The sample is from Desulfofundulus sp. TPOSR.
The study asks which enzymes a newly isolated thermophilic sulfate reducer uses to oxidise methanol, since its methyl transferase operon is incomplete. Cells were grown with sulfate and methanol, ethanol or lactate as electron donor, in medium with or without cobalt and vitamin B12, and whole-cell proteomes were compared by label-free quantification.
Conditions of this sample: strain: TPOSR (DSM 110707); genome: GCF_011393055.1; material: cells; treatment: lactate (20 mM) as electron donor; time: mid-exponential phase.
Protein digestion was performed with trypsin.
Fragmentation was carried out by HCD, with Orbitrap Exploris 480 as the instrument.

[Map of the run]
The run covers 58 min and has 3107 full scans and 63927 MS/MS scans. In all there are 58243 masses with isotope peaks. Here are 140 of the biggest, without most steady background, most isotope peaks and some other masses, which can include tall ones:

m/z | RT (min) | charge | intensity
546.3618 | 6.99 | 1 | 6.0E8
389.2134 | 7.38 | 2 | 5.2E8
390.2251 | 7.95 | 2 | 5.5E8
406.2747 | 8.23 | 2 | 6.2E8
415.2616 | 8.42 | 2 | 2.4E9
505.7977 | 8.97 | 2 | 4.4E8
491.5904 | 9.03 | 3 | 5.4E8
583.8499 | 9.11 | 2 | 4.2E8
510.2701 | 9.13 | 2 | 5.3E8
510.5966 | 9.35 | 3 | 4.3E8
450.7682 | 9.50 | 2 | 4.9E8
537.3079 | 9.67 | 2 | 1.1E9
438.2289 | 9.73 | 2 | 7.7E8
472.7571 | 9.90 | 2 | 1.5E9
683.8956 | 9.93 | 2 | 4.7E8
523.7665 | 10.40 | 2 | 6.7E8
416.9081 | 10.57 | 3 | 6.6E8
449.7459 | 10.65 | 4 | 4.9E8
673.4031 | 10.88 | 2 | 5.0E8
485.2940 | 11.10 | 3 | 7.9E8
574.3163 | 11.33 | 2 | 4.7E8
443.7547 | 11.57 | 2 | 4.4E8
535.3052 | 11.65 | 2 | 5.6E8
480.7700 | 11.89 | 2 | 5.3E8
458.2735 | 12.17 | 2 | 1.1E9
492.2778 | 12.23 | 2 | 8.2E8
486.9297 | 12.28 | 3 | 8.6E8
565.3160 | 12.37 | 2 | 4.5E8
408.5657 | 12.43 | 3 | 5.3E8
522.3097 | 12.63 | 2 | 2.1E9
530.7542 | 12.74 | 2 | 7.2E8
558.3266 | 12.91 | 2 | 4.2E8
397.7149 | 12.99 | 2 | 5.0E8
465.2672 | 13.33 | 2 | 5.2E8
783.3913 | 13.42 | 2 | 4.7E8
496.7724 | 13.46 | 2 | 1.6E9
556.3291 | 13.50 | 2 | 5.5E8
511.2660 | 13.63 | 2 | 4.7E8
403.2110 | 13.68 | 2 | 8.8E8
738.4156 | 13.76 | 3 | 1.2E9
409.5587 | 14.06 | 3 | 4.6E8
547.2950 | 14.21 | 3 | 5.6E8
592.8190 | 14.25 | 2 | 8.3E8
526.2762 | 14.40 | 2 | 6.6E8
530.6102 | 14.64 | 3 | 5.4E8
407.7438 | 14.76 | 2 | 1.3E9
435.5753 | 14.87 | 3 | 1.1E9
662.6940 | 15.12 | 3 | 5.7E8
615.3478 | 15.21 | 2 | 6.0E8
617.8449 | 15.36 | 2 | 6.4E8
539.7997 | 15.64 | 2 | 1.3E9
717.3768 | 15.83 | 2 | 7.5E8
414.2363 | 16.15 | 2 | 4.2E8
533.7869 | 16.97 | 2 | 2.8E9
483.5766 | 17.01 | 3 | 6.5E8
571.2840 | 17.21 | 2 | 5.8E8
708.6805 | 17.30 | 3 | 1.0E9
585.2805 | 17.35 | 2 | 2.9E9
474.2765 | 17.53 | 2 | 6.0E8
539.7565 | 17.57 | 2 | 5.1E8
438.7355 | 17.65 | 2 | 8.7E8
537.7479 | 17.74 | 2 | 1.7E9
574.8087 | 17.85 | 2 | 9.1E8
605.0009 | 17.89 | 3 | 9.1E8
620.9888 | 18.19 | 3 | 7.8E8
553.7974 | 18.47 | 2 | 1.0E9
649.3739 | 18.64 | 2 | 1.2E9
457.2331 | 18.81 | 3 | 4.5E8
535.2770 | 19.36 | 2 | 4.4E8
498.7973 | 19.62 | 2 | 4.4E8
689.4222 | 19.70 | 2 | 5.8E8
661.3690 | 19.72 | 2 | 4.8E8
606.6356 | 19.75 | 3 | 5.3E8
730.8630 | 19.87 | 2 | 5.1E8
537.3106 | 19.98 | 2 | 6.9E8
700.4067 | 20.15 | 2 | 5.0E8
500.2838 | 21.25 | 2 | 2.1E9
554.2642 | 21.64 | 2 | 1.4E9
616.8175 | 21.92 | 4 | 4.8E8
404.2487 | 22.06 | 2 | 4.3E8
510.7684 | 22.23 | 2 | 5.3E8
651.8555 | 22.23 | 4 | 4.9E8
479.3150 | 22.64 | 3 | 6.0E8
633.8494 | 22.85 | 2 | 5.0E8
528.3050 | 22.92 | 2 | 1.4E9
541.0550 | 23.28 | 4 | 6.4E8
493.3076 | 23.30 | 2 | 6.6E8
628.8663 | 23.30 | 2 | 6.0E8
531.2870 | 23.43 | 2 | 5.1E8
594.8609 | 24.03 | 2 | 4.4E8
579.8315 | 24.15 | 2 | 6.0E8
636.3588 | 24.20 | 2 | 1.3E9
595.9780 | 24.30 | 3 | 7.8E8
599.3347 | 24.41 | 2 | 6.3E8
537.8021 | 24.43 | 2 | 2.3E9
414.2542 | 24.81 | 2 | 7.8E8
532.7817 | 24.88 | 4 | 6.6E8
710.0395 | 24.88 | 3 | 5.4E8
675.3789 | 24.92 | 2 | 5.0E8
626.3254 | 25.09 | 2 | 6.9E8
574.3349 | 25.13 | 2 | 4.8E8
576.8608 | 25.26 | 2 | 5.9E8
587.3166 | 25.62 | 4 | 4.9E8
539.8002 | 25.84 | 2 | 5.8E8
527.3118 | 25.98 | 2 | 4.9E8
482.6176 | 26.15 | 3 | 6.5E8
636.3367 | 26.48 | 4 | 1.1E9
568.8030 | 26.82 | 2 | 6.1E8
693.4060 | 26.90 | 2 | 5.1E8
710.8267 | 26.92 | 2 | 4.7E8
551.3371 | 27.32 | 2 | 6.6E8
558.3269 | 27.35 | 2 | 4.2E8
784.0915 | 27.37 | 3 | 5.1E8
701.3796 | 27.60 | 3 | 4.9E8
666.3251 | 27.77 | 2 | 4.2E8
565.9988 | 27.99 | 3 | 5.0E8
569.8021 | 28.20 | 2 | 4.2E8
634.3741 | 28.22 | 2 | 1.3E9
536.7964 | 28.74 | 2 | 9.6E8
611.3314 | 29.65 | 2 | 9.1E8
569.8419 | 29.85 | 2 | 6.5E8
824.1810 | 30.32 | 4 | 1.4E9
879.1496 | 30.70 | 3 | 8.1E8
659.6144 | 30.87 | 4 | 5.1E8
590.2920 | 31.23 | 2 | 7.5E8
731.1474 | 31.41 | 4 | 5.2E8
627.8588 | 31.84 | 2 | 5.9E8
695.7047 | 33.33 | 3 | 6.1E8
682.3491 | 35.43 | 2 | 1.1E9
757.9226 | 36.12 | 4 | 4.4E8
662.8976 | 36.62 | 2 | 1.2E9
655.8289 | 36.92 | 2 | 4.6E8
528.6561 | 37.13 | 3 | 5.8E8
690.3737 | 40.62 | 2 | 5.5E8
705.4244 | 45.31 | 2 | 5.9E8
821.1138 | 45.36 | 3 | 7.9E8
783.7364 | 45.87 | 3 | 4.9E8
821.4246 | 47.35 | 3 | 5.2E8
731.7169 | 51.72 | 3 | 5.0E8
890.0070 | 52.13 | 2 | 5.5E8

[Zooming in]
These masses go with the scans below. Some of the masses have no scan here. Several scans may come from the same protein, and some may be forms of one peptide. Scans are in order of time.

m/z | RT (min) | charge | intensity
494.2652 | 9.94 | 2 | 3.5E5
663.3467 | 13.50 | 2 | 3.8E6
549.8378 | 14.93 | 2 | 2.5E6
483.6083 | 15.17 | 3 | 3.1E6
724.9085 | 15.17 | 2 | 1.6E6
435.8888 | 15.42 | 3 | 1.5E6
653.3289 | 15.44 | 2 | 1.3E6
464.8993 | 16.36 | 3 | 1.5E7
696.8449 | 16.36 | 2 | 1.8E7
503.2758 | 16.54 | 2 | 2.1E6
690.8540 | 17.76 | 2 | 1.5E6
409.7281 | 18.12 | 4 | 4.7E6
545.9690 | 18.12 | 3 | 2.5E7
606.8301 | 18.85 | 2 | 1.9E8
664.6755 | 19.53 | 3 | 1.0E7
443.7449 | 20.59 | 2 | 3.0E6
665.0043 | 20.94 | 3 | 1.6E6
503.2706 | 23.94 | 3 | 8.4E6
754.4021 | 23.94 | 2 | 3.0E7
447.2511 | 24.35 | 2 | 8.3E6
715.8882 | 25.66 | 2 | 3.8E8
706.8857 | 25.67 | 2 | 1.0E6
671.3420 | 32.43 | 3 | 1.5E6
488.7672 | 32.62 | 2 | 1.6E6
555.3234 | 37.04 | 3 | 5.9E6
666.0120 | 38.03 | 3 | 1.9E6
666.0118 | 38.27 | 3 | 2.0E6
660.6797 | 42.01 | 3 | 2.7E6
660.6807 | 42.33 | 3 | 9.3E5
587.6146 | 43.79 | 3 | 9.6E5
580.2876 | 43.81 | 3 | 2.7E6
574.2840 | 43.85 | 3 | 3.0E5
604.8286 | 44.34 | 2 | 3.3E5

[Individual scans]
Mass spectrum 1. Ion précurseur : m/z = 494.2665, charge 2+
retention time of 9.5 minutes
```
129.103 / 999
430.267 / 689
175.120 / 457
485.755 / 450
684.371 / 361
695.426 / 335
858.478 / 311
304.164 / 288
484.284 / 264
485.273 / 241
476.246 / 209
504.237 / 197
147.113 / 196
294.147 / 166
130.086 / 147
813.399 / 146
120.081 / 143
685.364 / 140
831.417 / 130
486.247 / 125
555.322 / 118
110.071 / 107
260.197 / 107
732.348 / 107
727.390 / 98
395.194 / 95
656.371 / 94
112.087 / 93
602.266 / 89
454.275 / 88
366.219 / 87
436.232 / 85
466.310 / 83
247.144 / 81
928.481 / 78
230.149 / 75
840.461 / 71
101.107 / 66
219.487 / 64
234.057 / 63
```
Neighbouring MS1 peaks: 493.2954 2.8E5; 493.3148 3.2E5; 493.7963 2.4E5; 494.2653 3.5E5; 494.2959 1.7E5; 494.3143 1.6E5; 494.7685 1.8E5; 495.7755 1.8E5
Annotation: 175.120 [y(1) +R], 304.164 [y(2) +E], 504.237 [y(4) +AE], 732.348 [y(6) +LD], 831.417 [y(7) +V], 484.284 [b(4)], 555.322 [b(5) +A], 684.371 [b(6) +E], 813.399 [b(7) +E], 656.371 [a(6)], 485.755 [precursor-17^2+], 112.087 [Imm-R-17]
ID: RVLDAEER
Estimated confidence: 0.99
Protein: Fe-S oxidoreductase (SAMN02745219_03061, A0A1M6L5A7, Desulfofundulus thermosubterraneus)

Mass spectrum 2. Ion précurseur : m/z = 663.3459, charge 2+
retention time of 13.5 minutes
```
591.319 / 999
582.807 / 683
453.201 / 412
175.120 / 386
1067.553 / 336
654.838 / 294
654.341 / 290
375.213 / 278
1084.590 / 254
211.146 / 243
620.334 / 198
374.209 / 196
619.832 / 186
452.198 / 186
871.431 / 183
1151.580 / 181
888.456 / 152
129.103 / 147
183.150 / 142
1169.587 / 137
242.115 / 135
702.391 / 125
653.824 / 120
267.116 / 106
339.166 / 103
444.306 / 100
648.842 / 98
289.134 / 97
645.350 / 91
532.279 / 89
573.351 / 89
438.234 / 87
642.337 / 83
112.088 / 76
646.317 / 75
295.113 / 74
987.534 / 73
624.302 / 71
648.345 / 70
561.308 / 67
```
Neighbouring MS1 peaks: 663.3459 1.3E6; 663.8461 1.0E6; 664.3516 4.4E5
Annotation: 175.120 [y(1) +R], 444.306 [y(3) +IR], 573.351 [y(4) +E], 702.391 [y(5) +E], 888.456 [y(7) +GE], 987.534 [y(8) +V], 1084.590 [y(9) +P], 591.319 [y(10)^2+ +P], 619.832 [y(11)^2+ +G], 242.115 [b(3) +SGP], 339.166 [b(4) +P], 438.234 [b(5) +V], 624.302 [b(7) +GE], 1151.580 [b(11)], 871.431 [y(7)-17], 1067.553 [y(9)-17], 582.807 [y(10)-17^2+], 654.341 [precursor-18^2+], 654.838 [precursor-17^2+], 112.088 [Imm-R-17], 620.334 [y(11)^2+ isotope]
ID: SGPPVGEEEIRR
Estimated confidence: 0.99
Protein: Putative protease (SAMN02745219_01370, A0A1M6F5E0, Desulfofundulus thermosubterraneus)

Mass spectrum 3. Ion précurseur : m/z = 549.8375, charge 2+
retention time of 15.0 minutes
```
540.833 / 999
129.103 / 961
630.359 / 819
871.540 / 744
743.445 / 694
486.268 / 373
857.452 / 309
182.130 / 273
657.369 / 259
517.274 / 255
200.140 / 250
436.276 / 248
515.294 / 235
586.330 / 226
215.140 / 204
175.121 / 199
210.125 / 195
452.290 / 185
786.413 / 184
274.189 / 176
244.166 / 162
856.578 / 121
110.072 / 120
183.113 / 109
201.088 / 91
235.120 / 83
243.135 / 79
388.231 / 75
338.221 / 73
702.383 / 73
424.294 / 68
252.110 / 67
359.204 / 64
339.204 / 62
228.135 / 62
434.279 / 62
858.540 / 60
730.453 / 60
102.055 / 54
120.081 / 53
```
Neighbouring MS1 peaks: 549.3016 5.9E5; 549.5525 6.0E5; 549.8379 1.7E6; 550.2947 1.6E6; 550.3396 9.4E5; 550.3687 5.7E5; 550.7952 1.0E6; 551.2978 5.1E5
Annotation: 175.121 [y(1) +R], 274.189 [y(2) +V], 388.231 [y(3) +N], 517.274 [y(4) +E], 630.359 [y(5) +I], 743.445 [y(6) +I], 871.540 [y(7) +K], 436.276 [y(7)^2+], 228.135 [b(2) +QV], 210.125 [b(2)-18], 338.221 [b(3)-18], 339.204 [b(3)-17], 452.290 [b(4)-17], 200.140 [a(2)], 540.833 [precursor-18^2+], 102.055 [Imm-E]
ID: QVKIIENVR
Estimated confidence: 0.99
Protein: Fe-S oxidoreductase (SAMN02745219_03061, A0A1M6L5A7, Desulfofundulus thermosubterraneus)
Apparently also in the isolation window: ELAEAAGVSPR, charge 2, m/z 550.29; its peaks: 243.135 [b(2)], 359.204 [y(3)], 515.294 [y(5)], 586.330 [y(6)], 657.369 [y(7)], 786.413 [y(8)], 857.452 [y(9)]

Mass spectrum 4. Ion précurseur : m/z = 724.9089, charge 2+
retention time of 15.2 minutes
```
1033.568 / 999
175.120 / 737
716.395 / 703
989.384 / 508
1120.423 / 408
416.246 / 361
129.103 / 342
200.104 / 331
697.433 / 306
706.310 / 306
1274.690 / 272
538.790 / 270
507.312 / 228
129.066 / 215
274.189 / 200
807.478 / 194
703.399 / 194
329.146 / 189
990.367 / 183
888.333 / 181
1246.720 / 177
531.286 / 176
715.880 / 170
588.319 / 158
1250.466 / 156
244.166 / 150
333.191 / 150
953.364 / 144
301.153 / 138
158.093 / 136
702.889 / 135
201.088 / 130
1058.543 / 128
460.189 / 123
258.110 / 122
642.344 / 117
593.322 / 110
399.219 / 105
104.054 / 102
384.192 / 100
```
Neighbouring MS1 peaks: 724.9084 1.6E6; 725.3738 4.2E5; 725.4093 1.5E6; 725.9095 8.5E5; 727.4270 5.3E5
Annotation: 175.120 [y(1) +R], 274.189 [y(2) +V], 807.478 [y(7)], 1033.568 [y(9) +PE], 416.246 [b(3) +MKR], 642.344 [b(5) +PE], 538.790 [b(9)^2+], 588.319 [b(10)^2+ +V], 1274.690 [b(11) +V], 158.093 [y(1)-17], 399.219 [b(3)-17], 1058.543 [b(9)-18], 716.395 [precursor-17^2+], 104.054 [Imm-M]
ID: MKRPEYVATVVR
Estimated confidence: 0.90
Protein: Putative protease (SAMN02745219_01370, A0A1M6F5E0, Desulfofundulus thermosubterraneus)

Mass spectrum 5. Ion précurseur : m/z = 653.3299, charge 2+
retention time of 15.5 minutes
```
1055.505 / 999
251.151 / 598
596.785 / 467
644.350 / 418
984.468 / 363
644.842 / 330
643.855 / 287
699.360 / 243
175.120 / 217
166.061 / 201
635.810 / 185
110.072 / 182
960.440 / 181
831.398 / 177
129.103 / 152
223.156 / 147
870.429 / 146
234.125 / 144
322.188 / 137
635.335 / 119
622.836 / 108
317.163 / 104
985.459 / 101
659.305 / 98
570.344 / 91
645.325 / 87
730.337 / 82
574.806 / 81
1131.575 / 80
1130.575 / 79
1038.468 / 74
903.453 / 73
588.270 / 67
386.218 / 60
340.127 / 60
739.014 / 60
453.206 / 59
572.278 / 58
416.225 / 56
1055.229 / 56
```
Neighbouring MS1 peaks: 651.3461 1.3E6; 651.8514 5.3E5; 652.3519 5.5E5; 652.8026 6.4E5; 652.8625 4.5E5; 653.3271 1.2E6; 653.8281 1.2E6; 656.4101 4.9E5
Annotation: 175.120 [y(1) +R], 416.225 [y(4) +SGP], 699.360 [y(6) +PW], 870.429 [y(8) +GN], 984.468 [y(9) +N], 1055.505 [y(10) +A], 596.785 [y(11)^2+ +H], 251.151 [b(2) +LH], 322.188 [b(3) +A], 588.270 [y(11)-17^2+], 960.440 [b(9)-17], 223.156 [a(2)], 110.072 [Imm-H]
ID: LHANGNPWSGPR
Estimated confidence: 0.99
Protein: Fe-S oxidoreductase (SAMN02745219_03061, A0A1M6L5A7, Desulfofundulus thermosubterraneus)

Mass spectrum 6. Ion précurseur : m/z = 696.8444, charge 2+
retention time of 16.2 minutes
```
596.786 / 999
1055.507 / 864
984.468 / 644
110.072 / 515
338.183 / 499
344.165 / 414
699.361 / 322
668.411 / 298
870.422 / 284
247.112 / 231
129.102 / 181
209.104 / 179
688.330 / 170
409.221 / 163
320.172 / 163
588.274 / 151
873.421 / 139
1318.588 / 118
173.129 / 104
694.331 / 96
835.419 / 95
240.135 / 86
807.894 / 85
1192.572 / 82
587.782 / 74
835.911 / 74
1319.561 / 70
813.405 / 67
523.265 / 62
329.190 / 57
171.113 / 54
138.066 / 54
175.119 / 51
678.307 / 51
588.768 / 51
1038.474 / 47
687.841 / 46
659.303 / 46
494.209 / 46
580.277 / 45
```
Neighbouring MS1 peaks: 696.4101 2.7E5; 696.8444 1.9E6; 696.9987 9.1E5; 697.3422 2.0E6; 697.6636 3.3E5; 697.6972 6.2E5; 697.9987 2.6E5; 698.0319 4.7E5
Against scan 5, the neutral mass is about 87.03 Da heavier. Shared peaks include scan 5's y(1), y(6), y(8), y(9), y(10) and y(11)^2+. Moved by the same mass: that scan's b(2) to 338.183 (b(3) here), b(3) to 409.221 (b(4) here).
Annotation: 175.119 [y(1) +R], 329.190 [y(3) +GP], 699.361 [y(6) +PWS], 813.405 [y(7) +N], 870.422 [y(8) +G], 984.468 [y(9) +N], 1055.507 [y(10) +A], 1192.572 [y(11) +H], 596.786 [y(11)^2+], 338.183 [b(3) +SLH], 409.221 [b(4) +A], 523.265 [b(5) +N], 580.277 [b(6) +G], 694.331 [b(7) +N], 1038.474 [y(10)-17], 587.782 [y(11)-18^2+], 588.274 [y(11)-17^2+], 320.172 [b(3)-18], 173.129 [a(2)], 687.841 [precursor-18^2+], 688.330 [precursor-17^2+], 209.104 [int. HA], 110.072 [Imm-H]
ID: SLHANGNPWSGPR
Estimated confidence: 0.99
Protein: Fe-S oxidoreductase (SAMN02745219_03061, A0A1M6L5A7, Desulfofundulus thermosubterraneus)

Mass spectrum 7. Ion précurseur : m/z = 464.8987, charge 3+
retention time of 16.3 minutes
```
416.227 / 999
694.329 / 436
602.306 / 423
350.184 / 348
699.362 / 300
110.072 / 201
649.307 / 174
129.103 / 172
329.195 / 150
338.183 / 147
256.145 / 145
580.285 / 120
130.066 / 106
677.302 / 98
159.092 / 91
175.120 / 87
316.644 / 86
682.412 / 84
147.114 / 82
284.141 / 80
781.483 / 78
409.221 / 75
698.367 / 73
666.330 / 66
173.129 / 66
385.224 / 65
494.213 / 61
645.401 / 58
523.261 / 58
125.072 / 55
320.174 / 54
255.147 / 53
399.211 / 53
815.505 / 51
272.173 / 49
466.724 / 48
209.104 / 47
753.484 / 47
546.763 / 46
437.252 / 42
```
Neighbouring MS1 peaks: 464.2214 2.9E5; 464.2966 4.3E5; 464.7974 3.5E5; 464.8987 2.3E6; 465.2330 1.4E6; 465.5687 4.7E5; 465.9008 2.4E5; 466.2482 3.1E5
The same neutral mass as scan 6, in a different charge state and at about the same time. The peaks in common include scan 6's b(3), b(4), b(5), b(6), b(7), y(1), y(3) and y(6).
Annotation: 175.120 [y(1) +R], 272.173 [y(2) +P], 329.195 [y(3) +G], 416.227 [y(4) +S], 602.306 [y(5) +W], 699.362 [y(6) +P], 350.184 [y(6)^2+], 338.183 [b(3) +SLH], 409.221 [b(4) +A], 523.261 [b(5) +N], 580.285 [b(6) +G], 694.329 [b(7) +N], 255.147 [y(2)-17], 320.174 [b(3)-18], 677.302 [b(7)-17], 173.129 [a(2)], 666.330 [a(7)], 209.104 [int. HA], 256.145 [int. PW-28], 284.141 [int. PW], 110.072 [Imm-H], 159.092 [Imm-W]
ID: SLHANGNPWSGPR
Estimated confidence: 0.99
Protein: Fe-S oxidoreductase (SAMN02745219_03061, A0A1M6L5A7, Desulfofundulus thermosubterraneus)

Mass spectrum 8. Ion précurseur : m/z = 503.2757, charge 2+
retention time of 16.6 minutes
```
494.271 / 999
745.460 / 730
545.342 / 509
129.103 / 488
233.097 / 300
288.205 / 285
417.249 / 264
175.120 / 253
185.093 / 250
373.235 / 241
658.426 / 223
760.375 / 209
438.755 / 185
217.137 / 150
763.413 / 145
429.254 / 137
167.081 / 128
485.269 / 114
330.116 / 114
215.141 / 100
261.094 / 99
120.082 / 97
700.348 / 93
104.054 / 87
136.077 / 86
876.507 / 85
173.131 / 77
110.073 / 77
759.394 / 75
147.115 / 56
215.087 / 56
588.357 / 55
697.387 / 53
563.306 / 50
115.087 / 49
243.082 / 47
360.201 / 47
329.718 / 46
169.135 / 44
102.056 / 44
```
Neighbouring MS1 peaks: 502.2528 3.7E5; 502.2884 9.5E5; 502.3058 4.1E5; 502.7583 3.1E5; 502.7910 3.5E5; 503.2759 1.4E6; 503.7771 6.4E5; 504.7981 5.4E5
Annotation: 175.120 [y(1) +R], 288.205 [y(2) +I], 417.249 [y(3) +E], 545.342 [y(4) +K], 658.426 [y(5) +L], 329.718 [y(5)^2+], 745.460 [y(6) +S], 373.235 [y(6)^2+], 876.507 [y(7) +M], 438.755 [y(7)^2+], 261.094 [b(2) +EM], 243.082 [b(2)-18], 330.116 [b(3)-18], 102.056 [a(1)], 233.097 [a(2)], 494.271 [precursor-18^2+], 104.054 [Imm-M]
ID: EMSLKEIR
Estimated confidence: 0.99
Protein: Putative protease (SAMN02745219_01370, A0A1M6F5E0, Desulfofundulus thermosubterraneus)

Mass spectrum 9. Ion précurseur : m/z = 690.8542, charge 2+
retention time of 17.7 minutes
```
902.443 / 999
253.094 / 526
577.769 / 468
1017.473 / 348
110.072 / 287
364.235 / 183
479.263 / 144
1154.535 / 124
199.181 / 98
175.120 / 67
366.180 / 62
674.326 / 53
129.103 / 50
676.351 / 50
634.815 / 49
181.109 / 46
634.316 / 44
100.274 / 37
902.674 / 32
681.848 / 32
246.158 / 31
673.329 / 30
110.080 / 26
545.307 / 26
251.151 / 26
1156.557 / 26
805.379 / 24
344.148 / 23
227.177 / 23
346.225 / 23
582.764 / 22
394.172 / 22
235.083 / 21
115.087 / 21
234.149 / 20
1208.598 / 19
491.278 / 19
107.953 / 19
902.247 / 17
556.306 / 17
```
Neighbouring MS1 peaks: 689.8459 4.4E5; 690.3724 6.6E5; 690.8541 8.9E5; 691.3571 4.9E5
Annotation: 175.120 [y(1) +R], 545.307 [y(5)], 676.351 [y(6) +M], 902.443 [y(8) +PE], 1017.473 [y(9) +D], 1154.535 [y(10) +H], 577.769 [y(10)^2+], 634.316 [y(11)^2+ +I], 227.177 [b(2) +II], 364.235 [b(3) +H], 479.263 [b(4) +D], 346.225 [b(3)-18], 199.181 [a(2)], 681.848 [precursor-18^2+], 251.151 [int. IH], 253.094 [int. HD], 366.180 [int. IHD], 110.072 [Imm-H], 634.815 [y(11)^2+ isotope]
ID: IIHDPEMAAVER
Estimated confidence: 0.99
Protein: Putative protease (SAMN02745219_01370, A0A1M6F5E0, Desulfofundulus thermosubterraneus)

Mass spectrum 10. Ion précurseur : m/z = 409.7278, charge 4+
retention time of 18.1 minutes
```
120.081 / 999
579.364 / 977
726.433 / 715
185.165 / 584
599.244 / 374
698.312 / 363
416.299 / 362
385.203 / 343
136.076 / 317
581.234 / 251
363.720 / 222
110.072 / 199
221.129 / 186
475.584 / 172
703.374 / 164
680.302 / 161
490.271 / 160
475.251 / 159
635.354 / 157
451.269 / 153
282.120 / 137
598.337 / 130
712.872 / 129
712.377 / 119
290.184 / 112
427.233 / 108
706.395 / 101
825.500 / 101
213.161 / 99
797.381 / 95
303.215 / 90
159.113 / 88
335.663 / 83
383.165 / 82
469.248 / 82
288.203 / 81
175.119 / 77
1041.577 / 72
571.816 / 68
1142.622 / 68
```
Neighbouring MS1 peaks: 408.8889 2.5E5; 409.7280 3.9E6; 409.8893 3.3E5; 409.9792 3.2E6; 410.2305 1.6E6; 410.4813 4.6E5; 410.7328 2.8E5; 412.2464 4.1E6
Annotation: 303.215 [y(2) +RK], 416.299 [y(3) +I], 579.364 [y(4) +Y], 290.184 [y(4)^2+], 726.433 [y(5) +F], 363.720 [y(5)^2+], 825.500 [y(6) +V], 1041.577 [y(8) +SE], 1142.622 [y(9) +T], 571.816 [y(9)^2+], 427.233 [y(10)^3+ +H], 712.377 [y(12)^2+ +SG], 475.251 [y(12)^3+], 213.161 [b(2) +LV], 703.374 [y(12)-18^2+], 185.165 [a(2)], 282.120 [int. SGH], 110.072 [Imm-H], 120.081 [Imm-F], 136.076 [Imm-Y], 475.584 [y(12)^3+ isotope], 712.872 [y(12)^2+ isotope]
ID: LVSGHTSEVFYIRK
Estimated confidence: 0.99
Protein: Fe-S oxidoreductase (SAMN02745219_03061, A0A1M6L5A7, Desulfofundulus thermosubterraneus)

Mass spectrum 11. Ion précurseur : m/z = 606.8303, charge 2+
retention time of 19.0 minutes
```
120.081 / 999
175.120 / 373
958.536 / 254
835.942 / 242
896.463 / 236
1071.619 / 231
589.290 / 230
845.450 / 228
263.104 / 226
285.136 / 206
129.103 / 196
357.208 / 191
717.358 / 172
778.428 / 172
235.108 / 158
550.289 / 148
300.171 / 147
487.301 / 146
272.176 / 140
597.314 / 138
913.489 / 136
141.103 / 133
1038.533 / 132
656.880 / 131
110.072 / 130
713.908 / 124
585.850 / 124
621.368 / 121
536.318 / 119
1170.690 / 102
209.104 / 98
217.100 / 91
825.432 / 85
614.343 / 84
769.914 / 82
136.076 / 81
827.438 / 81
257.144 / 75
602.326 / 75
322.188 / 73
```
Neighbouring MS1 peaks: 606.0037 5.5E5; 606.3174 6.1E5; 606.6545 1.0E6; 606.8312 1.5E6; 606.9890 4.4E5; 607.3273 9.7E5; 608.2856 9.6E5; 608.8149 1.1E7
Annotation: 175.120 [y(1) +R], 614.343 [y(5)], 357.208 [y(6)^2+ +V], 913.489 [y(8) +AE], 550.289 [y(9)^2+ +W], 300.171 [b(2) +LW], 1038.533 [b(9)], 597.314 [y(5)-17], 825.432 [y(7)-17], 896.463 [y(8)-17], 272.176 [a(2)]
ID: LWAEVPRGER
Estimated confidence: 0.99
Protein: Fe-S oxidoreductase (SAMN02745219_03061, A0A1M6L5A7, Desulfofundulus thermosubterraneus)

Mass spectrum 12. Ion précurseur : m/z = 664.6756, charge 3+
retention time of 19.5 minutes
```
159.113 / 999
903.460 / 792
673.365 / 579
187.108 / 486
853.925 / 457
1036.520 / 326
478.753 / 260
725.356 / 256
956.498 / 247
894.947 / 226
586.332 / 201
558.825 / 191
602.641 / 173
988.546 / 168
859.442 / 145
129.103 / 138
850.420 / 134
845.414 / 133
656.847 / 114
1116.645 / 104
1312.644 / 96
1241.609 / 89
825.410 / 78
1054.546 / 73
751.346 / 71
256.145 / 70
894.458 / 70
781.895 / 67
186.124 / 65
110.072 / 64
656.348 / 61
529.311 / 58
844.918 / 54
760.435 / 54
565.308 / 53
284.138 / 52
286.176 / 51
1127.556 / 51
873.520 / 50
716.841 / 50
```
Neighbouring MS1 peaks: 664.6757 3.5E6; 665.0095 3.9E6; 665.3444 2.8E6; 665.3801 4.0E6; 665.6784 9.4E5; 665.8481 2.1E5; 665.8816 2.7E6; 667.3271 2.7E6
Annotation: 529.311 [y(4)], 586.332 [y(5) +G], 673.365 [y(6) +S], 859.442 [y(7) +W], 956.498 [y(8) +P], 478.753 [y(8)^2+], 1127.556 [y(10) +GN], 1241.609 [y(11) +N], 1312.644 [y(12) +A], 725.356 [y(13)^2+ +H], 781.895 [y(14)^2+ +L], 825.410 [y(15)^2+ +S], 853.925 [y(16)^2+ +G], 903.460 [y(17)^2+ +V], 602.641 [y(17)^3+], 187.108 [b(2) +SV], 286.176 [b(3) +V], 1036.520 [b(11)], 129.103 [y(1)-18], 716.841 [y(13)-17^2+], 844.918 [y(16)-18^2+], 845.414 [y(16)-17^2+], 894.458 [y(17)-18^2+], 894.947 [y(17)-17^2+], 850.420 [b(17)-17^2+], 159.113 [a(2)], 256.145 [int. PW-28], 284.138 [int. PW], 110.072 [Imm-H]
ID: SVVGSLHANGNPWSGPREK
Estimated confidence: 0.99
Protein: Fe-S oxidoreductase (SAMN02745219_03061, A0A1M6L5A7, Desulfofundulus thermosubterraneus)
Apparently also in the isolation window: NVKDINVLTGTR, charge 2, m/z 665.38; its peaks: 760.435 [y(7)], 873.520 [y(8)], 988.546 [y(9)], 1116.645 [y(10)]

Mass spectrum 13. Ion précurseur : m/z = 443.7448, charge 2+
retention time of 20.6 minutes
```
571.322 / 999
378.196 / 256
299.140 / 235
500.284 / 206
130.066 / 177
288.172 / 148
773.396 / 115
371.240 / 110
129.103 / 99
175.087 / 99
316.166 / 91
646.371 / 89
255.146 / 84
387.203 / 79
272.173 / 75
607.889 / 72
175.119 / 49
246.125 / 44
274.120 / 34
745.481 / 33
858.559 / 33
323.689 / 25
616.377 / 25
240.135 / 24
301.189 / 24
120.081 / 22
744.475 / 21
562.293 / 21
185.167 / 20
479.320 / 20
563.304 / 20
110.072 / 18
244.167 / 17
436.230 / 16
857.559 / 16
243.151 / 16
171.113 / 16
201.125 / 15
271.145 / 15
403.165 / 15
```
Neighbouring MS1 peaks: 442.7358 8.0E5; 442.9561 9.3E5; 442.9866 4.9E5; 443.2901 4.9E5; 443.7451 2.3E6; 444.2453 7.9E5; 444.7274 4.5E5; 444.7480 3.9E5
Annotation: 175.119 [y(1) +R], 272.173 [y(2) +P], 371.240 [y(3) +V], 500.284 [y(4) +E], 571.322 [y(5) +A], 773.396 [y(6) +W[Oxidation]], 316.166 [b(2) +LW[Oxidation]], 387.203 [b(3) +A], 255.146 [y(2)-17], 378.196 [y(6)-18^2+], 288.172 [a(2)], 246.125 [int. W[Oxidation]A-28], 274.120 [int. W[Oxidation]A], 403.165 [int. W[Oxidation]AE]
ID: LW[Oxidation]AEVPR
Estimated confidence: 0.90
Protein: Fe-S oxidoreductase (SAMN02745219_03061, A0A1M6L5A7, Desulfofundulus thermosubterraneus)

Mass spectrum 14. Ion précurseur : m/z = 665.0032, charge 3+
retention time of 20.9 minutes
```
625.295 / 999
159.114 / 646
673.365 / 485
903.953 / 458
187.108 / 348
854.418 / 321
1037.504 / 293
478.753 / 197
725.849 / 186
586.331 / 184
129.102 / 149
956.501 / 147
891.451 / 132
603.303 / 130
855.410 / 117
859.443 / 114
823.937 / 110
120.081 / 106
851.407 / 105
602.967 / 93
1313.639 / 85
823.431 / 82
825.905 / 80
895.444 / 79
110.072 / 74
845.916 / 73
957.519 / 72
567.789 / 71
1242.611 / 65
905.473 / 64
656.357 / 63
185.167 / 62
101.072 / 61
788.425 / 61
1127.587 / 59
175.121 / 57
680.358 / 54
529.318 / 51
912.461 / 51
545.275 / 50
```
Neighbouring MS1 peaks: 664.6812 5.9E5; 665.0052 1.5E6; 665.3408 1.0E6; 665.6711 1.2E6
Against scan 12, this peptide measures about 0.98 Da heavier. Shared peaks include that scan's b(2), y(4), y(5), y(6), y(7), y(8) and y(8)^2+. Moved by the same mass, divided by the ion's charge: that scan's b(11) to 1037.504, y(12) to 1313.639, y(13)^2+ to 725.849, y(15)^2+ to 825.905, y(16)^2+ to 854.418.
Annotation: 529.318 [y(4)], 586.331 [y(5) +G], 673.365 [y(6) +S], 859.443 [y(7) +W], 956.501 [y(8) +P], 478.753 [y(8)^2+], 1313.639 [y(12)], 725.849 [y(13)^2+ +H], 825.905 [y(15)^2+ +SL], 854.418 [y(16)^2+ +G], 903.953 [y(17)^2+ +V], 602.967 [y(17)^3+], 187.108 [b(2) +SV], 1037.504 [b(11)], 567.789 [b(12)^2+ +P], 129.102 [y(1)-18], 895.444 [y(17)-17^2+], 159.114 [a(2)], 110.072 [Imm-H], 603.303 [y(17)^3+ isotope]
ID: SVVGSLHAN[Deamidated]GNPWSGPREK
Estimated confidence: 0.75
Competing matches: SVVGSLHANGN[Deamidated]PWSGPREK (confidence 0.20)
The fragments leave the site open.
Protein: Fe-S oxidoreductase (SAMN02745219_03061, A0A1M6L5A7, Desulfofundulus thermosubterraneus)

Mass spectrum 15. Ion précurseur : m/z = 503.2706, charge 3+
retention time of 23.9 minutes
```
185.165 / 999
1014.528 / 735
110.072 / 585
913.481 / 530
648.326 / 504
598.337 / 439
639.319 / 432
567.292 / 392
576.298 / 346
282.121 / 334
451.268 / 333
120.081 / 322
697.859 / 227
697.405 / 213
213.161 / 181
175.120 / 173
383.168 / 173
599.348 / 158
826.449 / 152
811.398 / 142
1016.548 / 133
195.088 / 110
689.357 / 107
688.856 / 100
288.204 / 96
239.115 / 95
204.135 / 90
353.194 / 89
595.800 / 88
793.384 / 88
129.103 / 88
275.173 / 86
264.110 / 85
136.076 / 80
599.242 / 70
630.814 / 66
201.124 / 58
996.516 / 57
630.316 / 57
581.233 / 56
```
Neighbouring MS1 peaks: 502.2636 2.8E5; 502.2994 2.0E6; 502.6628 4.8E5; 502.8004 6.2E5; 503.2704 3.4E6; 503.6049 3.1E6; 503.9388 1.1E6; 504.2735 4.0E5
Against scan 10, this peptide measures about 128.09 Da lighter. The peaks in common include scan 10's b(2). Moved by the same mass: that scan's y(2) to 175.120 (y(1) here), y(3) to 288.204 (y(2) here), y(4) to 451.268 (y(3) here), y(5) to 598.337 (y(4) here), y(6) to 697.405 (y(5) here).
Annotation: 175.120 [y(1) +R], 288.204 [y(2) +I], 451.268 [y(3) +Y], 598.337 [y(4) +F], 697.405 [y(5) +V], 826.449 [y(6) +E], 913.481 [y(7) +S], 1014.528 [y(8) +T], 576.298 [y(9)^2+ +H], 648.326 [y(11)^2+ +SG], 697.859 [y(12)^2+ +V], 213.161 [b(2) +LV], 811.398 [b(8)], 996.516 [y(8)-18], 567.292 [y(9)-18^2+], 595.800 [y(10)-18^2+], 639.319 [y(11)-18^2+], 688.856 [y(12)-18^2+], 793.384 [b(8)-18], 185.165 [a(2)], 195.088 [int. GH], 239.115 [int. HT], 264.110 [int. SGH-18], 282.121 [int. SGH], 383.168 [int. SGHT], 110.072 [Imm-H], 120.081 [Imm-F], 136.076 [Imm-Y], 689.357 [y(12)-18^2+ isotope]
ID: LVSGHTSEVFYIR
Estimated confidence: 0.99
Protein: Fe-S oxidoreductase (SAMN02745219_03061, A0A1M6L5A7, Desulfofundulus thermosubterraneus)

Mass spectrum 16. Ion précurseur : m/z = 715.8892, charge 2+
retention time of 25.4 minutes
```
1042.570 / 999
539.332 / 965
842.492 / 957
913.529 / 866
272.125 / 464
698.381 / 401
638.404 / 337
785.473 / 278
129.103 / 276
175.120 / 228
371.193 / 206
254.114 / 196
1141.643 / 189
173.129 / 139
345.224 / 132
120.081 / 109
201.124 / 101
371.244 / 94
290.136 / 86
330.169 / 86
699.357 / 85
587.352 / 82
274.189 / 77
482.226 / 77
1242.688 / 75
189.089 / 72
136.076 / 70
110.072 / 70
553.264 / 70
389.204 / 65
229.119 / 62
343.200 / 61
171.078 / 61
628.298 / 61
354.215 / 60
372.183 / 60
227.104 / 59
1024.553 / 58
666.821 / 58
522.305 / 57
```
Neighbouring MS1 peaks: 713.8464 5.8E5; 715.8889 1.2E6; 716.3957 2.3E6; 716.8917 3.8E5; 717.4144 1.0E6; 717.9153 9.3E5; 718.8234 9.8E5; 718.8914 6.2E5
Annotation: 175.120 [y(1) +R], 274.189 [y(2) +V], 371.244 [y(3) +P], 539.332 [y(5) +PA], 638.404 [y(6) +V], 785.473 [y(7) +F], 842.492 [y(8) +G], 913.529 [y(9) +A], 1042.570 [y(10) +E], 1141.643 [y(11) +V], 1242.688 [y(12) +T], 189.089 [b(2) +ST], 290.136 [b(3) +T], 389.204 [b(4) +V], 354.215 [y(3)-17], 522.305 [y(5)-17], 1024.553 [y(10)-18], 171.078 [b(2)-18], 272.125 [b(3)-18], 371.193 [b(4)-18], 628.298 [b(7)-18], 173.129 [int. TV-28], 201.124 [int. TV], 229.119 [int. VE], 330.169 [int. TVE], 120.081 [Imm-F]
ID: STTVEAGFVPAPVR
Estimated confidence: 0.99
Protein: Fe-S oxidoreductase (SAMN02745219_03061, A0A1M6L5A7, Desulfofundulus thermosubterraneus)

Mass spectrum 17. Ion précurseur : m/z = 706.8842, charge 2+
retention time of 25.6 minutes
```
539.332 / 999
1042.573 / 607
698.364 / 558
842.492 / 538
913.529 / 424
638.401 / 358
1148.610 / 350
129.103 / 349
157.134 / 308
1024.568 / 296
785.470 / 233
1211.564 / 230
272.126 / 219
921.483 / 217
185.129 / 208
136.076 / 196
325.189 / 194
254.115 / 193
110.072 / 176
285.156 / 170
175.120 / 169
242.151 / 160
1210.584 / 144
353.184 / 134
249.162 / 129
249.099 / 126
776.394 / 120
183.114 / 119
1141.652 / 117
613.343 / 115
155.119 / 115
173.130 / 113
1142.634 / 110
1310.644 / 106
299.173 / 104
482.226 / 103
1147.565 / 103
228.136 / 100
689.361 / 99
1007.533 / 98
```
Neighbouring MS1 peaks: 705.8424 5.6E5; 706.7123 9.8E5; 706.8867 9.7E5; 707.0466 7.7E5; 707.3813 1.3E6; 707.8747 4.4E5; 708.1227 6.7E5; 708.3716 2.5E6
Annotation: 175.120 [y(1) +R], 539.332 [y(5)], 638.401 [y(6) +V], 785.470 [y(7) +F], 842.492 [y(8) +G], 913.529 [y(9) +A], 1042.573 [y(10) +E], 272.126 [b(3) +STT[Dehydrated]], 1024.568 [y(10)-18], 254.115 [b(3)-18], 353.184 [b(4)-18], 482.226 [b(5)-18], 698.364 [precursor-17^2+], 155.119 [int. T[Dehydrated]V-28], 183.114 [int. T[Dehydrated]V]
ID: STT[Dehydrated]VEAGFVPAPVR
Estimated confidence: 0.30
Competing matches: ST[Dehydrated]TVEAGFVPAPVR (confidence 0.30); S[Dehydrated]TTVEAGFVPAPVR (confidence 0.25)
The fragments leave the site open.
Protein: Fe-S oxidoreductase (SAMN02745219_03061, A0A1M6L5A7, Desulfofundulus thermosubterraneus)

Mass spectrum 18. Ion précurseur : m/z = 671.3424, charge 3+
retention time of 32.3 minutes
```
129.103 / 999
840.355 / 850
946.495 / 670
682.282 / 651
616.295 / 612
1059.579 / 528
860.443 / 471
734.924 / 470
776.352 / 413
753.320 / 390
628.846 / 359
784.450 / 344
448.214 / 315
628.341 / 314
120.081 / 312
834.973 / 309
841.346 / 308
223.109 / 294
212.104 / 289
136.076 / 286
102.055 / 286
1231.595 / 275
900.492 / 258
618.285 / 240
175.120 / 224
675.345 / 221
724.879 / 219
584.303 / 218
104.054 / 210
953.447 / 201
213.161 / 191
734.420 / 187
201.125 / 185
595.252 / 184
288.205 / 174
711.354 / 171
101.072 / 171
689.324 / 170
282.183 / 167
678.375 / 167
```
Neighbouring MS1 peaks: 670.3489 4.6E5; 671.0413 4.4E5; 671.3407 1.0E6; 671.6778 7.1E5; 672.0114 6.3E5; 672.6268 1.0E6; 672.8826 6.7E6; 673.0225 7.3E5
Annotation: 448.214 [y(4)], 595.252 [y(5) +M[Oxidation]], 682.282 [y(6) +S], 753.320 [y(7) +A], 840.355 [y(8) +S], 953.447 [y(9) +L], 946.495 [b(8)], 1059.579 [b(9) +L], 618.285 [y(6)-64], 689.324 [y(7)-64], 776.352 [y(8)-64], 102.055 [Imm-E], 104.054 [Imm-M]
ID: IKVM[Oxidation]EISELLSASM[Oxidation]GRES
Estimated confidence: 0.90
Protein: Fe-S oxidoreductase (SAMN02745219_03061, A0A1M6L5A7, Desulfofundulus thermosubterraneus)

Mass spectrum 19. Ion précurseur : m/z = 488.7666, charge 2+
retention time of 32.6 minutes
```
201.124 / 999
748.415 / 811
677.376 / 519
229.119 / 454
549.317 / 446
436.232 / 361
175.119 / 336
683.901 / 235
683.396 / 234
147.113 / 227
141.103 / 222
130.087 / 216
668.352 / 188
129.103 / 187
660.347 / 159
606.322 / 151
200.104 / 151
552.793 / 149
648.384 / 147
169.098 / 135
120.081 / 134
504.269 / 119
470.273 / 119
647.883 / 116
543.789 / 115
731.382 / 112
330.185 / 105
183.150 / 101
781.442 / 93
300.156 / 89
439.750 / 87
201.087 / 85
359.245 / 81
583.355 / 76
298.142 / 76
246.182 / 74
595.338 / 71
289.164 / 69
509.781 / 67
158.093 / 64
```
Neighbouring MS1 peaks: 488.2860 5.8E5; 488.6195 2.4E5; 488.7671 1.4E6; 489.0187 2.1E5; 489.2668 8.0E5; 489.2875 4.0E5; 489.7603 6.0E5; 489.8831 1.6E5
Annotation: 175.119 [y(1) +R], 289.164 [y(2) +N], 436.232 [y(3) +F], 549.317 [y(4) +I], 677.376 [y(5) +Q], 748.415 [y(6) +A], 229.119 [b(2) +DL], 300.156 [b(3) +A], 158.093 [y(1)-17], 660.347 [y(5)-17], 731.382 [y(6)-17], 201.124 [a(2)], 200.104 [int. AQ], 120.081 [Imm-F]
ID: DLAQIFNR
Estimated confidence: 0.99
Protein: Putative protease (SAMN02745219_01370, A0A1M6F5E0, Desulfofundulus thermosubterraneus)

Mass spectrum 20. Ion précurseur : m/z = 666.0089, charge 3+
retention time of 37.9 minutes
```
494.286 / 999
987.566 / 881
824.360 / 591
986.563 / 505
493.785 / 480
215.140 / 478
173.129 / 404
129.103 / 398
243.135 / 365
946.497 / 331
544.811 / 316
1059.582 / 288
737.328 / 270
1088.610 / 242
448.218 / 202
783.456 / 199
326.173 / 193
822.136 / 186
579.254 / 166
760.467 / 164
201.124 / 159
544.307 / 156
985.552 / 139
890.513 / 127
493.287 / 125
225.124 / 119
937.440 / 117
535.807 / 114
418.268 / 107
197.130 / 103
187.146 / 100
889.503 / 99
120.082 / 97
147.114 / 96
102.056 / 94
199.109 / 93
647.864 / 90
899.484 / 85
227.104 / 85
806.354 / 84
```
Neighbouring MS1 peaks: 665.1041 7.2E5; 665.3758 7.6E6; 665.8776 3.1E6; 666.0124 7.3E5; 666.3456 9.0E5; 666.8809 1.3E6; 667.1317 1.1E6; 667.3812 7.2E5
Against scan 18, the neutral mass is about 16.00 Da lighter. Shared peaks include that scan's b(8), b(9) and y(4). Shifted by that mass: scan 18's y(5) to 579.254, y(7) to 737.328, y(8) to 824.360, y(9) to 937.440.
Annotation: 448.218 [y(4)], 579.254 [y(5) +M], 737.328 [y(7) +AS], 824.360 [y(8) +S], 937.440 [y(9) +L], 946.497 [b(8)], 1059.582 [b(9) +L], 806.354 [y(8)-18], 102.056 [Imm-E]
ID: IKVM[Oxidation]EISELLSASMGRES
Estimated confidence: 0.90
Protein: Fe-S oxidoreductase (SAMN02745219_03061, A0A1M6L5A7, Desulfofundulus thermosubterraneus)

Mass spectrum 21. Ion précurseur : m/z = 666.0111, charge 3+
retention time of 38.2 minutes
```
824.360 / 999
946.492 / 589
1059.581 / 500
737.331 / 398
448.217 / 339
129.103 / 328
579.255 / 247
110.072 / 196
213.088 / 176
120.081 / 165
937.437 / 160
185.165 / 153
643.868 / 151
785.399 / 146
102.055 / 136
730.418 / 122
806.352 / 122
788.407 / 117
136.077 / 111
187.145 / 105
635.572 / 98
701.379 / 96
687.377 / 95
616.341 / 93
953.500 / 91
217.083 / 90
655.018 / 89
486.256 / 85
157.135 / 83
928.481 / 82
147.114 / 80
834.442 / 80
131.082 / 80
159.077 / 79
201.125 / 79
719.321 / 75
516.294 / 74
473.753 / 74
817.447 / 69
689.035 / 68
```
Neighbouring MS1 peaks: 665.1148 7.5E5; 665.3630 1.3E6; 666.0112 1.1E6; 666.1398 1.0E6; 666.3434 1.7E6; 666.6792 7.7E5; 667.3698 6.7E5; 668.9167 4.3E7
The same precursor as scan 20 and at about the same time. Shared peaks include that scan's b(8), b(9), y(4), y(5), y(7), y(8) and y(9).
Annotation: 448.217 [y(4)], 579.255 [y(5) +M], 737.331 [y(7) +AS], 824.360 [y(8) +S], 937.437 [y(9) +L], 730.418 [b(6)], 817.447 [b(7) +S], 946.492 [b(8) +E], 473.753 [b(8)^2+], 1059.581 [b(9) +L], 217.083 [y(2)-18], 719.321 [y(7)-18], 806.352 [y(8)-18], 928.481 [b(8)-18], 131.082 [int. SA-28], 159.077 [int. SA], 201.125 [int. IS], 102.055 [Imm-E]
ID: IKVM[Oxidation]EISELLSASMGRES
Estimated confidence: 0.90
Protein: Fe-S oxidoreductase (SAMN02745219_03061, A0A1M6L5A7, Desulfofundulus thermosubterraneus)

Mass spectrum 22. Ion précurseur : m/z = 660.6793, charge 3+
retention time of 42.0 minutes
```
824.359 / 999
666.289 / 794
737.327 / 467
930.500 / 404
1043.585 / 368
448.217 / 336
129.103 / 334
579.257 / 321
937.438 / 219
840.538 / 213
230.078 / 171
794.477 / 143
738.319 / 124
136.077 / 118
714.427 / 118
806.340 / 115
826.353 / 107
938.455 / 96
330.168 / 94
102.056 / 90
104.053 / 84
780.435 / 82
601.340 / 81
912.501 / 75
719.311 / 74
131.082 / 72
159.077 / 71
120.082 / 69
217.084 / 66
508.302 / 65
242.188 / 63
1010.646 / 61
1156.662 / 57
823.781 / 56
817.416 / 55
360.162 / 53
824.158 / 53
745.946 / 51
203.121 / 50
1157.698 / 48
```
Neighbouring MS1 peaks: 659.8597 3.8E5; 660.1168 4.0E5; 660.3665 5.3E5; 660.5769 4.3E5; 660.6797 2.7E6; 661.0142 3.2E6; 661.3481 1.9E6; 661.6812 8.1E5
Compared with scan 20, this peptide measures about 15.99 Da lighter. The peaks in common include scan 20's y(4), y(5), y(7), y(8) and y(9). Moved by the same mass: scan 20's b(8) to 930.500, b(9) to 1043.585.
Annotation: 448.217 [y(4)], 579.257 [y(5) +M], 666.289 [y(6) +S], 737.327 [y(7) +A], 824.359 [y(8) +S], 937.438 [y(9) +L], 242.188 [b(2) +IK], 601.340 [b(5) +VME], 714.427 [b(6) +I], 930.500 [b(8) +SE], 1043.585 [b(9) +L], 1156.662 [b(10) +L], 217.084 [y(2)-18], 719.311 [y(7)-18], 360.162 [y(7)-18^2+], 131.082 [int. SA-28], 159.077 [int. SA], 330.168 [int. EIS], 102.056 [Imm-E], 104.053 [Imm-M]
ID: IKVMEISELLSASMGRES
Estimated confidence: 0.98
Protein: Fe-S oxidoreductase (SAMN02745219_03061, A0A1M6L5A7, Desulfofundulus thermosubterraneus)

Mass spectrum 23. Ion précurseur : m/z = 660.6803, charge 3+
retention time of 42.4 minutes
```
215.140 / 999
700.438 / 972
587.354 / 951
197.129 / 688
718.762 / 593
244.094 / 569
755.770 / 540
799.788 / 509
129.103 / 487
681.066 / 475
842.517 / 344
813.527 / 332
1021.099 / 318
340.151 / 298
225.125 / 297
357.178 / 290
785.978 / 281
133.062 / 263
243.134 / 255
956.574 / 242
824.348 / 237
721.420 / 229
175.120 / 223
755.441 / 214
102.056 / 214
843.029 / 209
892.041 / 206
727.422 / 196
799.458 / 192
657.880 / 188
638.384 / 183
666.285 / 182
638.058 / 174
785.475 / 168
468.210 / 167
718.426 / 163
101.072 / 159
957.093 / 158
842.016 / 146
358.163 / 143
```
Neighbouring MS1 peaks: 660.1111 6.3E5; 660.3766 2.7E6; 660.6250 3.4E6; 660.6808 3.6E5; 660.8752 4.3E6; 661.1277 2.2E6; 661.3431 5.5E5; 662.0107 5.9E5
Annotation: 666.285 [y(6)], 824.348 [y(8) +SA], 657.880 [b(12)^2+], 102.056 [Imm-E]
ID: IKVMEISELLSASMGRES
Estimated confidence: 0.60
Competing matches: other (confidence 0.40)
Protein: Fe-S oxidoreductase (SAMN02745219_03061, A0A1M6L5A7, Desulfofundulus thermosubterraneus), if the peptide is right

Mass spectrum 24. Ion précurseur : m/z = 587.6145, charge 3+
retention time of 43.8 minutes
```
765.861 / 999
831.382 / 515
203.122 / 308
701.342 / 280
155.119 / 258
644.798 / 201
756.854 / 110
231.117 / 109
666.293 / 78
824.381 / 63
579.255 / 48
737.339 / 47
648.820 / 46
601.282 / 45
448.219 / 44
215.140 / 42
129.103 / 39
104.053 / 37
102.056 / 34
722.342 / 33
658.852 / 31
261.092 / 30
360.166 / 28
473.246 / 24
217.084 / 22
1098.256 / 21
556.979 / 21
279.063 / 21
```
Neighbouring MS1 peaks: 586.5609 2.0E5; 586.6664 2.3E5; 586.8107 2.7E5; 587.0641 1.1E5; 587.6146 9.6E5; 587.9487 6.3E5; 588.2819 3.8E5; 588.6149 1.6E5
Against scan 22, the neutral mass is about 219.19 Da lighter. Recurring here: scan 22's y(4), y(5), y(6) and y(7). Moved by the same mass: scan 22's b(9) to 824.381 (b(7) here).
Annotation: 448.219 [y(4)], 579.255 [y(5) +M], 666.293 [y(6) +S], 737.339 [y(7) +A], 601.282 [y(11)^2+], 644.798 [y(12)^2+ +S], 701.342 [y(13)^2+ +I], 765.861 [y(14)^2+ +E], 831.382 [y(15)^2+ +M], 231.117 [b(2) +VM], 473.246 [b(4) +EI], 824.381 [b(7) +SE[Cation:Na]L], 217.084 [y(2)-18], 360.166 [y(7)-18^2+], 756.854 [y(14)-18^2+], 203.122 [a(2)], 261.092 [int. ME], 102.056 [Imm-E], 104.053 [Imm-M]
ID: VMEISELLSASMGRES with a sodium ion in place of a proton (+21.982 Da) (unlocalised)
Estimated confidence: 0.70
Competing matches: VMELSELLSASMGRES and a sodium ion in place of a proton (+21.982 Da), position not fixed by the fragments (confidence 0.15)
Mass alone cannot separate the I and L versions.
Protein: Fe-S oxidoreductase (SAMN02745219_03061, A0A1M6L5A7, Desulfofundulus thermosubterraneus)

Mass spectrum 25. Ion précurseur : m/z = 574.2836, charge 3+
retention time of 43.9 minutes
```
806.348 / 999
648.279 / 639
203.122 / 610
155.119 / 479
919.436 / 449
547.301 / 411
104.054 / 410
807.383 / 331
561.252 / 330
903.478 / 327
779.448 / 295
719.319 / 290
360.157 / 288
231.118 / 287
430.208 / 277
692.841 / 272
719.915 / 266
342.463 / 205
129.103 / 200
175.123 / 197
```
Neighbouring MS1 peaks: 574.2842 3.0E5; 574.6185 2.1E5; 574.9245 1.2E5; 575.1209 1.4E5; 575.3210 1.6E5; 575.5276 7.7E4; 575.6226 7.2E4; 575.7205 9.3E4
Annotation: 430.208 [y(4)], 561.252 [y(5) +M], 648.279 [y(6) +S], 719.319 [y(7) +A], 806.348 [y(8) +S], 919.436 [y(9) +L], 231.118 [b(2) +VM], 360.157 [b(3) +E], 203.122 [a(2)], 104.054 [Imm-M]
ID: VMEISELLSASMGRES[Dehydrated]
Estimated confidence: 0.50
Competing matches: VMEISELLSASMGRE[Dehydrated]S (confidence 0.30); VMELSELLSASMGRE[Dehydrated]S (confidence 0.05)
Protein: Fe-S oxidoreductase (SAMN02745219_03061, A0A1M6L5A7, Desulfofundulus thermosubterraneus)

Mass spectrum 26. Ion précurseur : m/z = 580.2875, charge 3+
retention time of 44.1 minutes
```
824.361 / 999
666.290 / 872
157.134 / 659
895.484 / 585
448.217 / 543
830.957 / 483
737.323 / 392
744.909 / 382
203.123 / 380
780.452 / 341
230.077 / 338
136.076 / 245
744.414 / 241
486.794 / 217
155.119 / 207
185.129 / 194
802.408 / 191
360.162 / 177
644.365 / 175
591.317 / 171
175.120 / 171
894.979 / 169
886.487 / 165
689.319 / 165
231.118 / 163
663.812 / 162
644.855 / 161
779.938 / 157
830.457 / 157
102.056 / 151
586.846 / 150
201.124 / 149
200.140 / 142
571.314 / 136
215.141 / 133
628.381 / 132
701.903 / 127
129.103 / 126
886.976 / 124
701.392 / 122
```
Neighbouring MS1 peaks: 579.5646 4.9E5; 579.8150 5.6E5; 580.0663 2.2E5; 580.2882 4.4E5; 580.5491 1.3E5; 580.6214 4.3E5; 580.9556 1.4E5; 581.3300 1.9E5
Compared with scan 22, the neutral mass is about 241.18 Da lighter. Shared peaks include that scan's y(4), y(6), y(7) and y(8). Moved by the same mass: that scan's b(5) to 360.162 (b(3) here), b(8) to 689.319 (b(6) here), b(9) to 802.408 (b(7) here).
Annotation: 448.217 [y(4)], 666.290 [y(6) +SM], 737.323 [y(7) +A], 824.361 [y(8) +S], 231.118 [b(2) +VM], 360.162 [b(3) +E], 689.319 [b(6) +ISE], 802.408 [b(7) +L], 203.123 [a(2)], 102.056 [Imm-E]
ID: VMEISELLSASMGRES
Estimated confidence: 0.80
Competing matches: VMELSELLSASMGRES (confidence 0.15)
Mass alone cannot separate the I and L versions.
Protein: Fe-S oxidoreductase (SAMN02745219_03061, A0A1M6L5A7, Desulfofundulus thermosubterraneus)

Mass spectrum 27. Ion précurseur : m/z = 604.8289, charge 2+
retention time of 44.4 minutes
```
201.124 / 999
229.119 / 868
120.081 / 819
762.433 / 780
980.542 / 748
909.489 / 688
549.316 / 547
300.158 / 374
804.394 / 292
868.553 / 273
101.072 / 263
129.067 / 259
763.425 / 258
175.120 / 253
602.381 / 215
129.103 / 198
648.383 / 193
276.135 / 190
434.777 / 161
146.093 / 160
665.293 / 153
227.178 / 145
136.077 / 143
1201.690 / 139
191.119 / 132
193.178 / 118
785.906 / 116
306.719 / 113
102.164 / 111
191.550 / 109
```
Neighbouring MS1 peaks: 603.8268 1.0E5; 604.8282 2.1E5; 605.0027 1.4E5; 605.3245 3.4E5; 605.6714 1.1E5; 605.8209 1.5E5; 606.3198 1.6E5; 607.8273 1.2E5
Annotation: 175.120 [y(1) +R], 549.316 [y(4) +FNL], 648.383 [y(5) +V], 762.433 [y(6) +N], 909.489 [y(7) +F], 980.542 [y(8) +A], 229.119 [b(2) +DL], 300.158 [b(3) +A], 201.124 [a(2)], 120.081 [Imm-F]
ID: DLAFNVFNLR
Estimated confidence: 0.99
Protein: Putative protease (SAMN02745219_01370, A0A1M6F5E0, Desulfofundulus thermosubterraneus)

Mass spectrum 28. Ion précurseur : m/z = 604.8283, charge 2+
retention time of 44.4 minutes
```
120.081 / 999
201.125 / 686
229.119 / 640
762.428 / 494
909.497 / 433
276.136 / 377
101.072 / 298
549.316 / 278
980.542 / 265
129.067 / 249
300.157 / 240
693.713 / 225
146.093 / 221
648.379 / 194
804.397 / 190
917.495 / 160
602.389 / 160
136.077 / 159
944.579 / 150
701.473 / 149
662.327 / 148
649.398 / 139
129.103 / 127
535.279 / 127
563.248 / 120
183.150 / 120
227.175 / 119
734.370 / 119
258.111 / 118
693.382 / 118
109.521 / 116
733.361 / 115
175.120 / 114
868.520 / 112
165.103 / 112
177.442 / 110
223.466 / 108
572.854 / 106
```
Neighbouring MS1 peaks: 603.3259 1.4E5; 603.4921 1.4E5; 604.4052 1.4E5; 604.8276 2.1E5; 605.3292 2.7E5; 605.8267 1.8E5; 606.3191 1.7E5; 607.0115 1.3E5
The same precursor as scan 27 and at about the same time. Shared peaks include that scan's b(2), b(3), y(1), y(4), y(5), y(6), y(7) and y(8).
Annotation: 175.120 [y(1) +R], 549.316 [y(4) +FNL], 648.379 [y(5) +V], 762.428 [y(6) +N], 909.497 [y(7) +F], 980.542 [y(8) +A], 229.119 [b(2) +DL], 300.157 [b(3) +A], 201.125 [a(2)], 120.081 [Imm-F]
ID: DLAFNVFNLR
Estimated confidence: 0.99
Protein: Putative protease (SAMN02745219_01370, A0A1M6F5E0, Desulfofundulus thermosubterraneus)

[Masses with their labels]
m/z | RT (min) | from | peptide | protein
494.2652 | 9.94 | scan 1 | RVLDAEER | Fe-S oxidoreductase (A0A1M6L5A7)
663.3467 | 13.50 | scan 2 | SGPPVGEEEIRR | Putative protease (A0A1M6F5E0)
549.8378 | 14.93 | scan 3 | QVKIIENVR | Fe-S oxidoreductase (A0A1M6L5A7)
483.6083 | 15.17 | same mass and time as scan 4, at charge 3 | MKRPEYVATVVR | Putative protease (A0A1M6F5E0)
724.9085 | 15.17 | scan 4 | MKRPEYVATVVR | Putative protease (A0A1M6F5E0)
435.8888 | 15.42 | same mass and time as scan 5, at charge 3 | LHANGNPWSGPR | Fe-S oxidoreductase (A0A1M6L5A7)
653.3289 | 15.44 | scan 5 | LHANGNPWSGPR | Fe-S oxidoreductase (A0A1M6L5A7)
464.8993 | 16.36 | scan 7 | SLHANGNPWSGPR | Fe-S oxidoreductase (A0A1M6L5A7)
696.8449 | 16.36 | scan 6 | SLHANGNPWSGPR | Fe-S oxidoreductase (A0A1M6L5A7)
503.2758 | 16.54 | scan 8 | EMSLKEIR | Putative protease (A0A1M6F5E0)
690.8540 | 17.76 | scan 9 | IIHDPEMAAVER | Putative protease (A0A1M6F5E0)
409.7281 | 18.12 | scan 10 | LVSGHTSEVFYIRK | Fe-S oxidoreductase (A0A1M6L5A7)
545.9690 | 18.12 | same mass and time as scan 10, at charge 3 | LVSGHTSEVFYIRK | Fe-S oxidoreductase (A0A1M6L5A7)
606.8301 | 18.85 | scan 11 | LWAEVPRGER | Fe-S oxidoreductase (A0A1M6L5A7)
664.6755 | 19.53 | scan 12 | SVVGSLHANGNPWSGPREK | Fe-S oxidoreductase (A0A1M6L5A7)
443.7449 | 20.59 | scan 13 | LW[Oxidation]AEVPR | Fe-S oxidoreductase (A0A1M6L5A7)
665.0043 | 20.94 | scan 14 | SVVGSLHAN[Deamidated]GNPWSGPREK (site uncertain) | Fe-S oxidoreductase (A0A1M6L5A7)
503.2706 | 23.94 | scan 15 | LVSGHTSEVFYIR | Fe-S oxidoreductase (A0A1M6L5A7)
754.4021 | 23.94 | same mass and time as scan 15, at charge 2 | LVSGHTSEVFYIR | Fe-S oxidoreductase (A0A1M6L5A7)
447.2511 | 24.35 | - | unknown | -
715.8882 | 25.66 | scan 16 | STTVEAGFVPAPVR | Fe-S oxidoreductase (A0A1M6L5A7)
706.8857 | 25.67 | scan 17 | STT[Dehydrated]VEAGFVPAPVR (site uncertain) | Fe-S oxidoreductase (A0A1M6L5A7)
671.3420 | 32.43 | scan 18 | IKVM[Oxidation]EISELLSASM[Oxidation]GRES | Fe-S oxidoreductase (A0A1M6L5A7)
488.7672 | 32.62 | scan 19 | DLAQIFNR | Putative protease (A0A1M6F5E0)
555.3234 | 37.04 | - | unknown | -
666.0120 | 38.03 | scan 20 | IKVM[Oxidation]EISELLSASMGRES | Fe-S oxidoreductase (A0A1M6L5A7)
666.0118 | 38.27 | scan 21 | IKVM[Oxidation]EISELLSASMGRES | Fe-S oxidoreductase (A0A1M6L5A7)
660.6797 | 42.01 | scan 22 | IKVMEISELLSASMGRES | Fe-S oxidoreductase (A0A1M6L5A7)
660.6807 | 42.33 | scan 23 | IKVMEISELLSASMGRES (uncertain) | Fe-S oxidoreductase (A0A1M6L5A7), if the peptide is right
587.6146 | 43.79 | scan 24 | VMEISELLSASMGRES plus a sodium ion in place of a proton (+21.982 Da), site not determined (I or L uncertain) | Fe-S oxidoreductase (A0A1M6L5A7)
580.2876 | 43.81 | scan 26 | VMEISELLSASMGRES (I or L uncertain) | Fe-S oxidoreductase (A0A1M6L5A7)
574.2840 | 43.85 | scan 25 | VMEISELLSASMGRES[Dehydrated] (site uncertain) | Fe-S oxidoreductase (A0A1M6L5A7)
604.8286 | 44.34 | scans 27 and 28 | DLAFNVFNLR | Putative protease (A0A1M6F5E0)

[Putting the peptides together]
- Scans 1, 3, 5, 6, 7, 10, 11, 12, 13, 14, 15, 16, 17, 18, 20, 21, 22, 24, 25 and 26: 12 peptides of Fe-S oxidoreductase (SAMN02745219_03061, A0A1M6L5A7, Desulfofundulus thermosubterraneus). These scans cover residues 40-53, 87-95, 99-131, 324-333, 338-345 and 374-391 of its 391 residues. Scan 23 may belong here too.
- Scans 2, 4, 8, 9, 19, 27 and 28: 6 peptides of Putative protease (SAMN02745219_01370, A0A1M6F5E0, Desulfofundulus thermosubterraneus). These scans cover residues 146-153, 252-263, 287-294, 588-599, 618-629 and 663-672 of its 851 residues.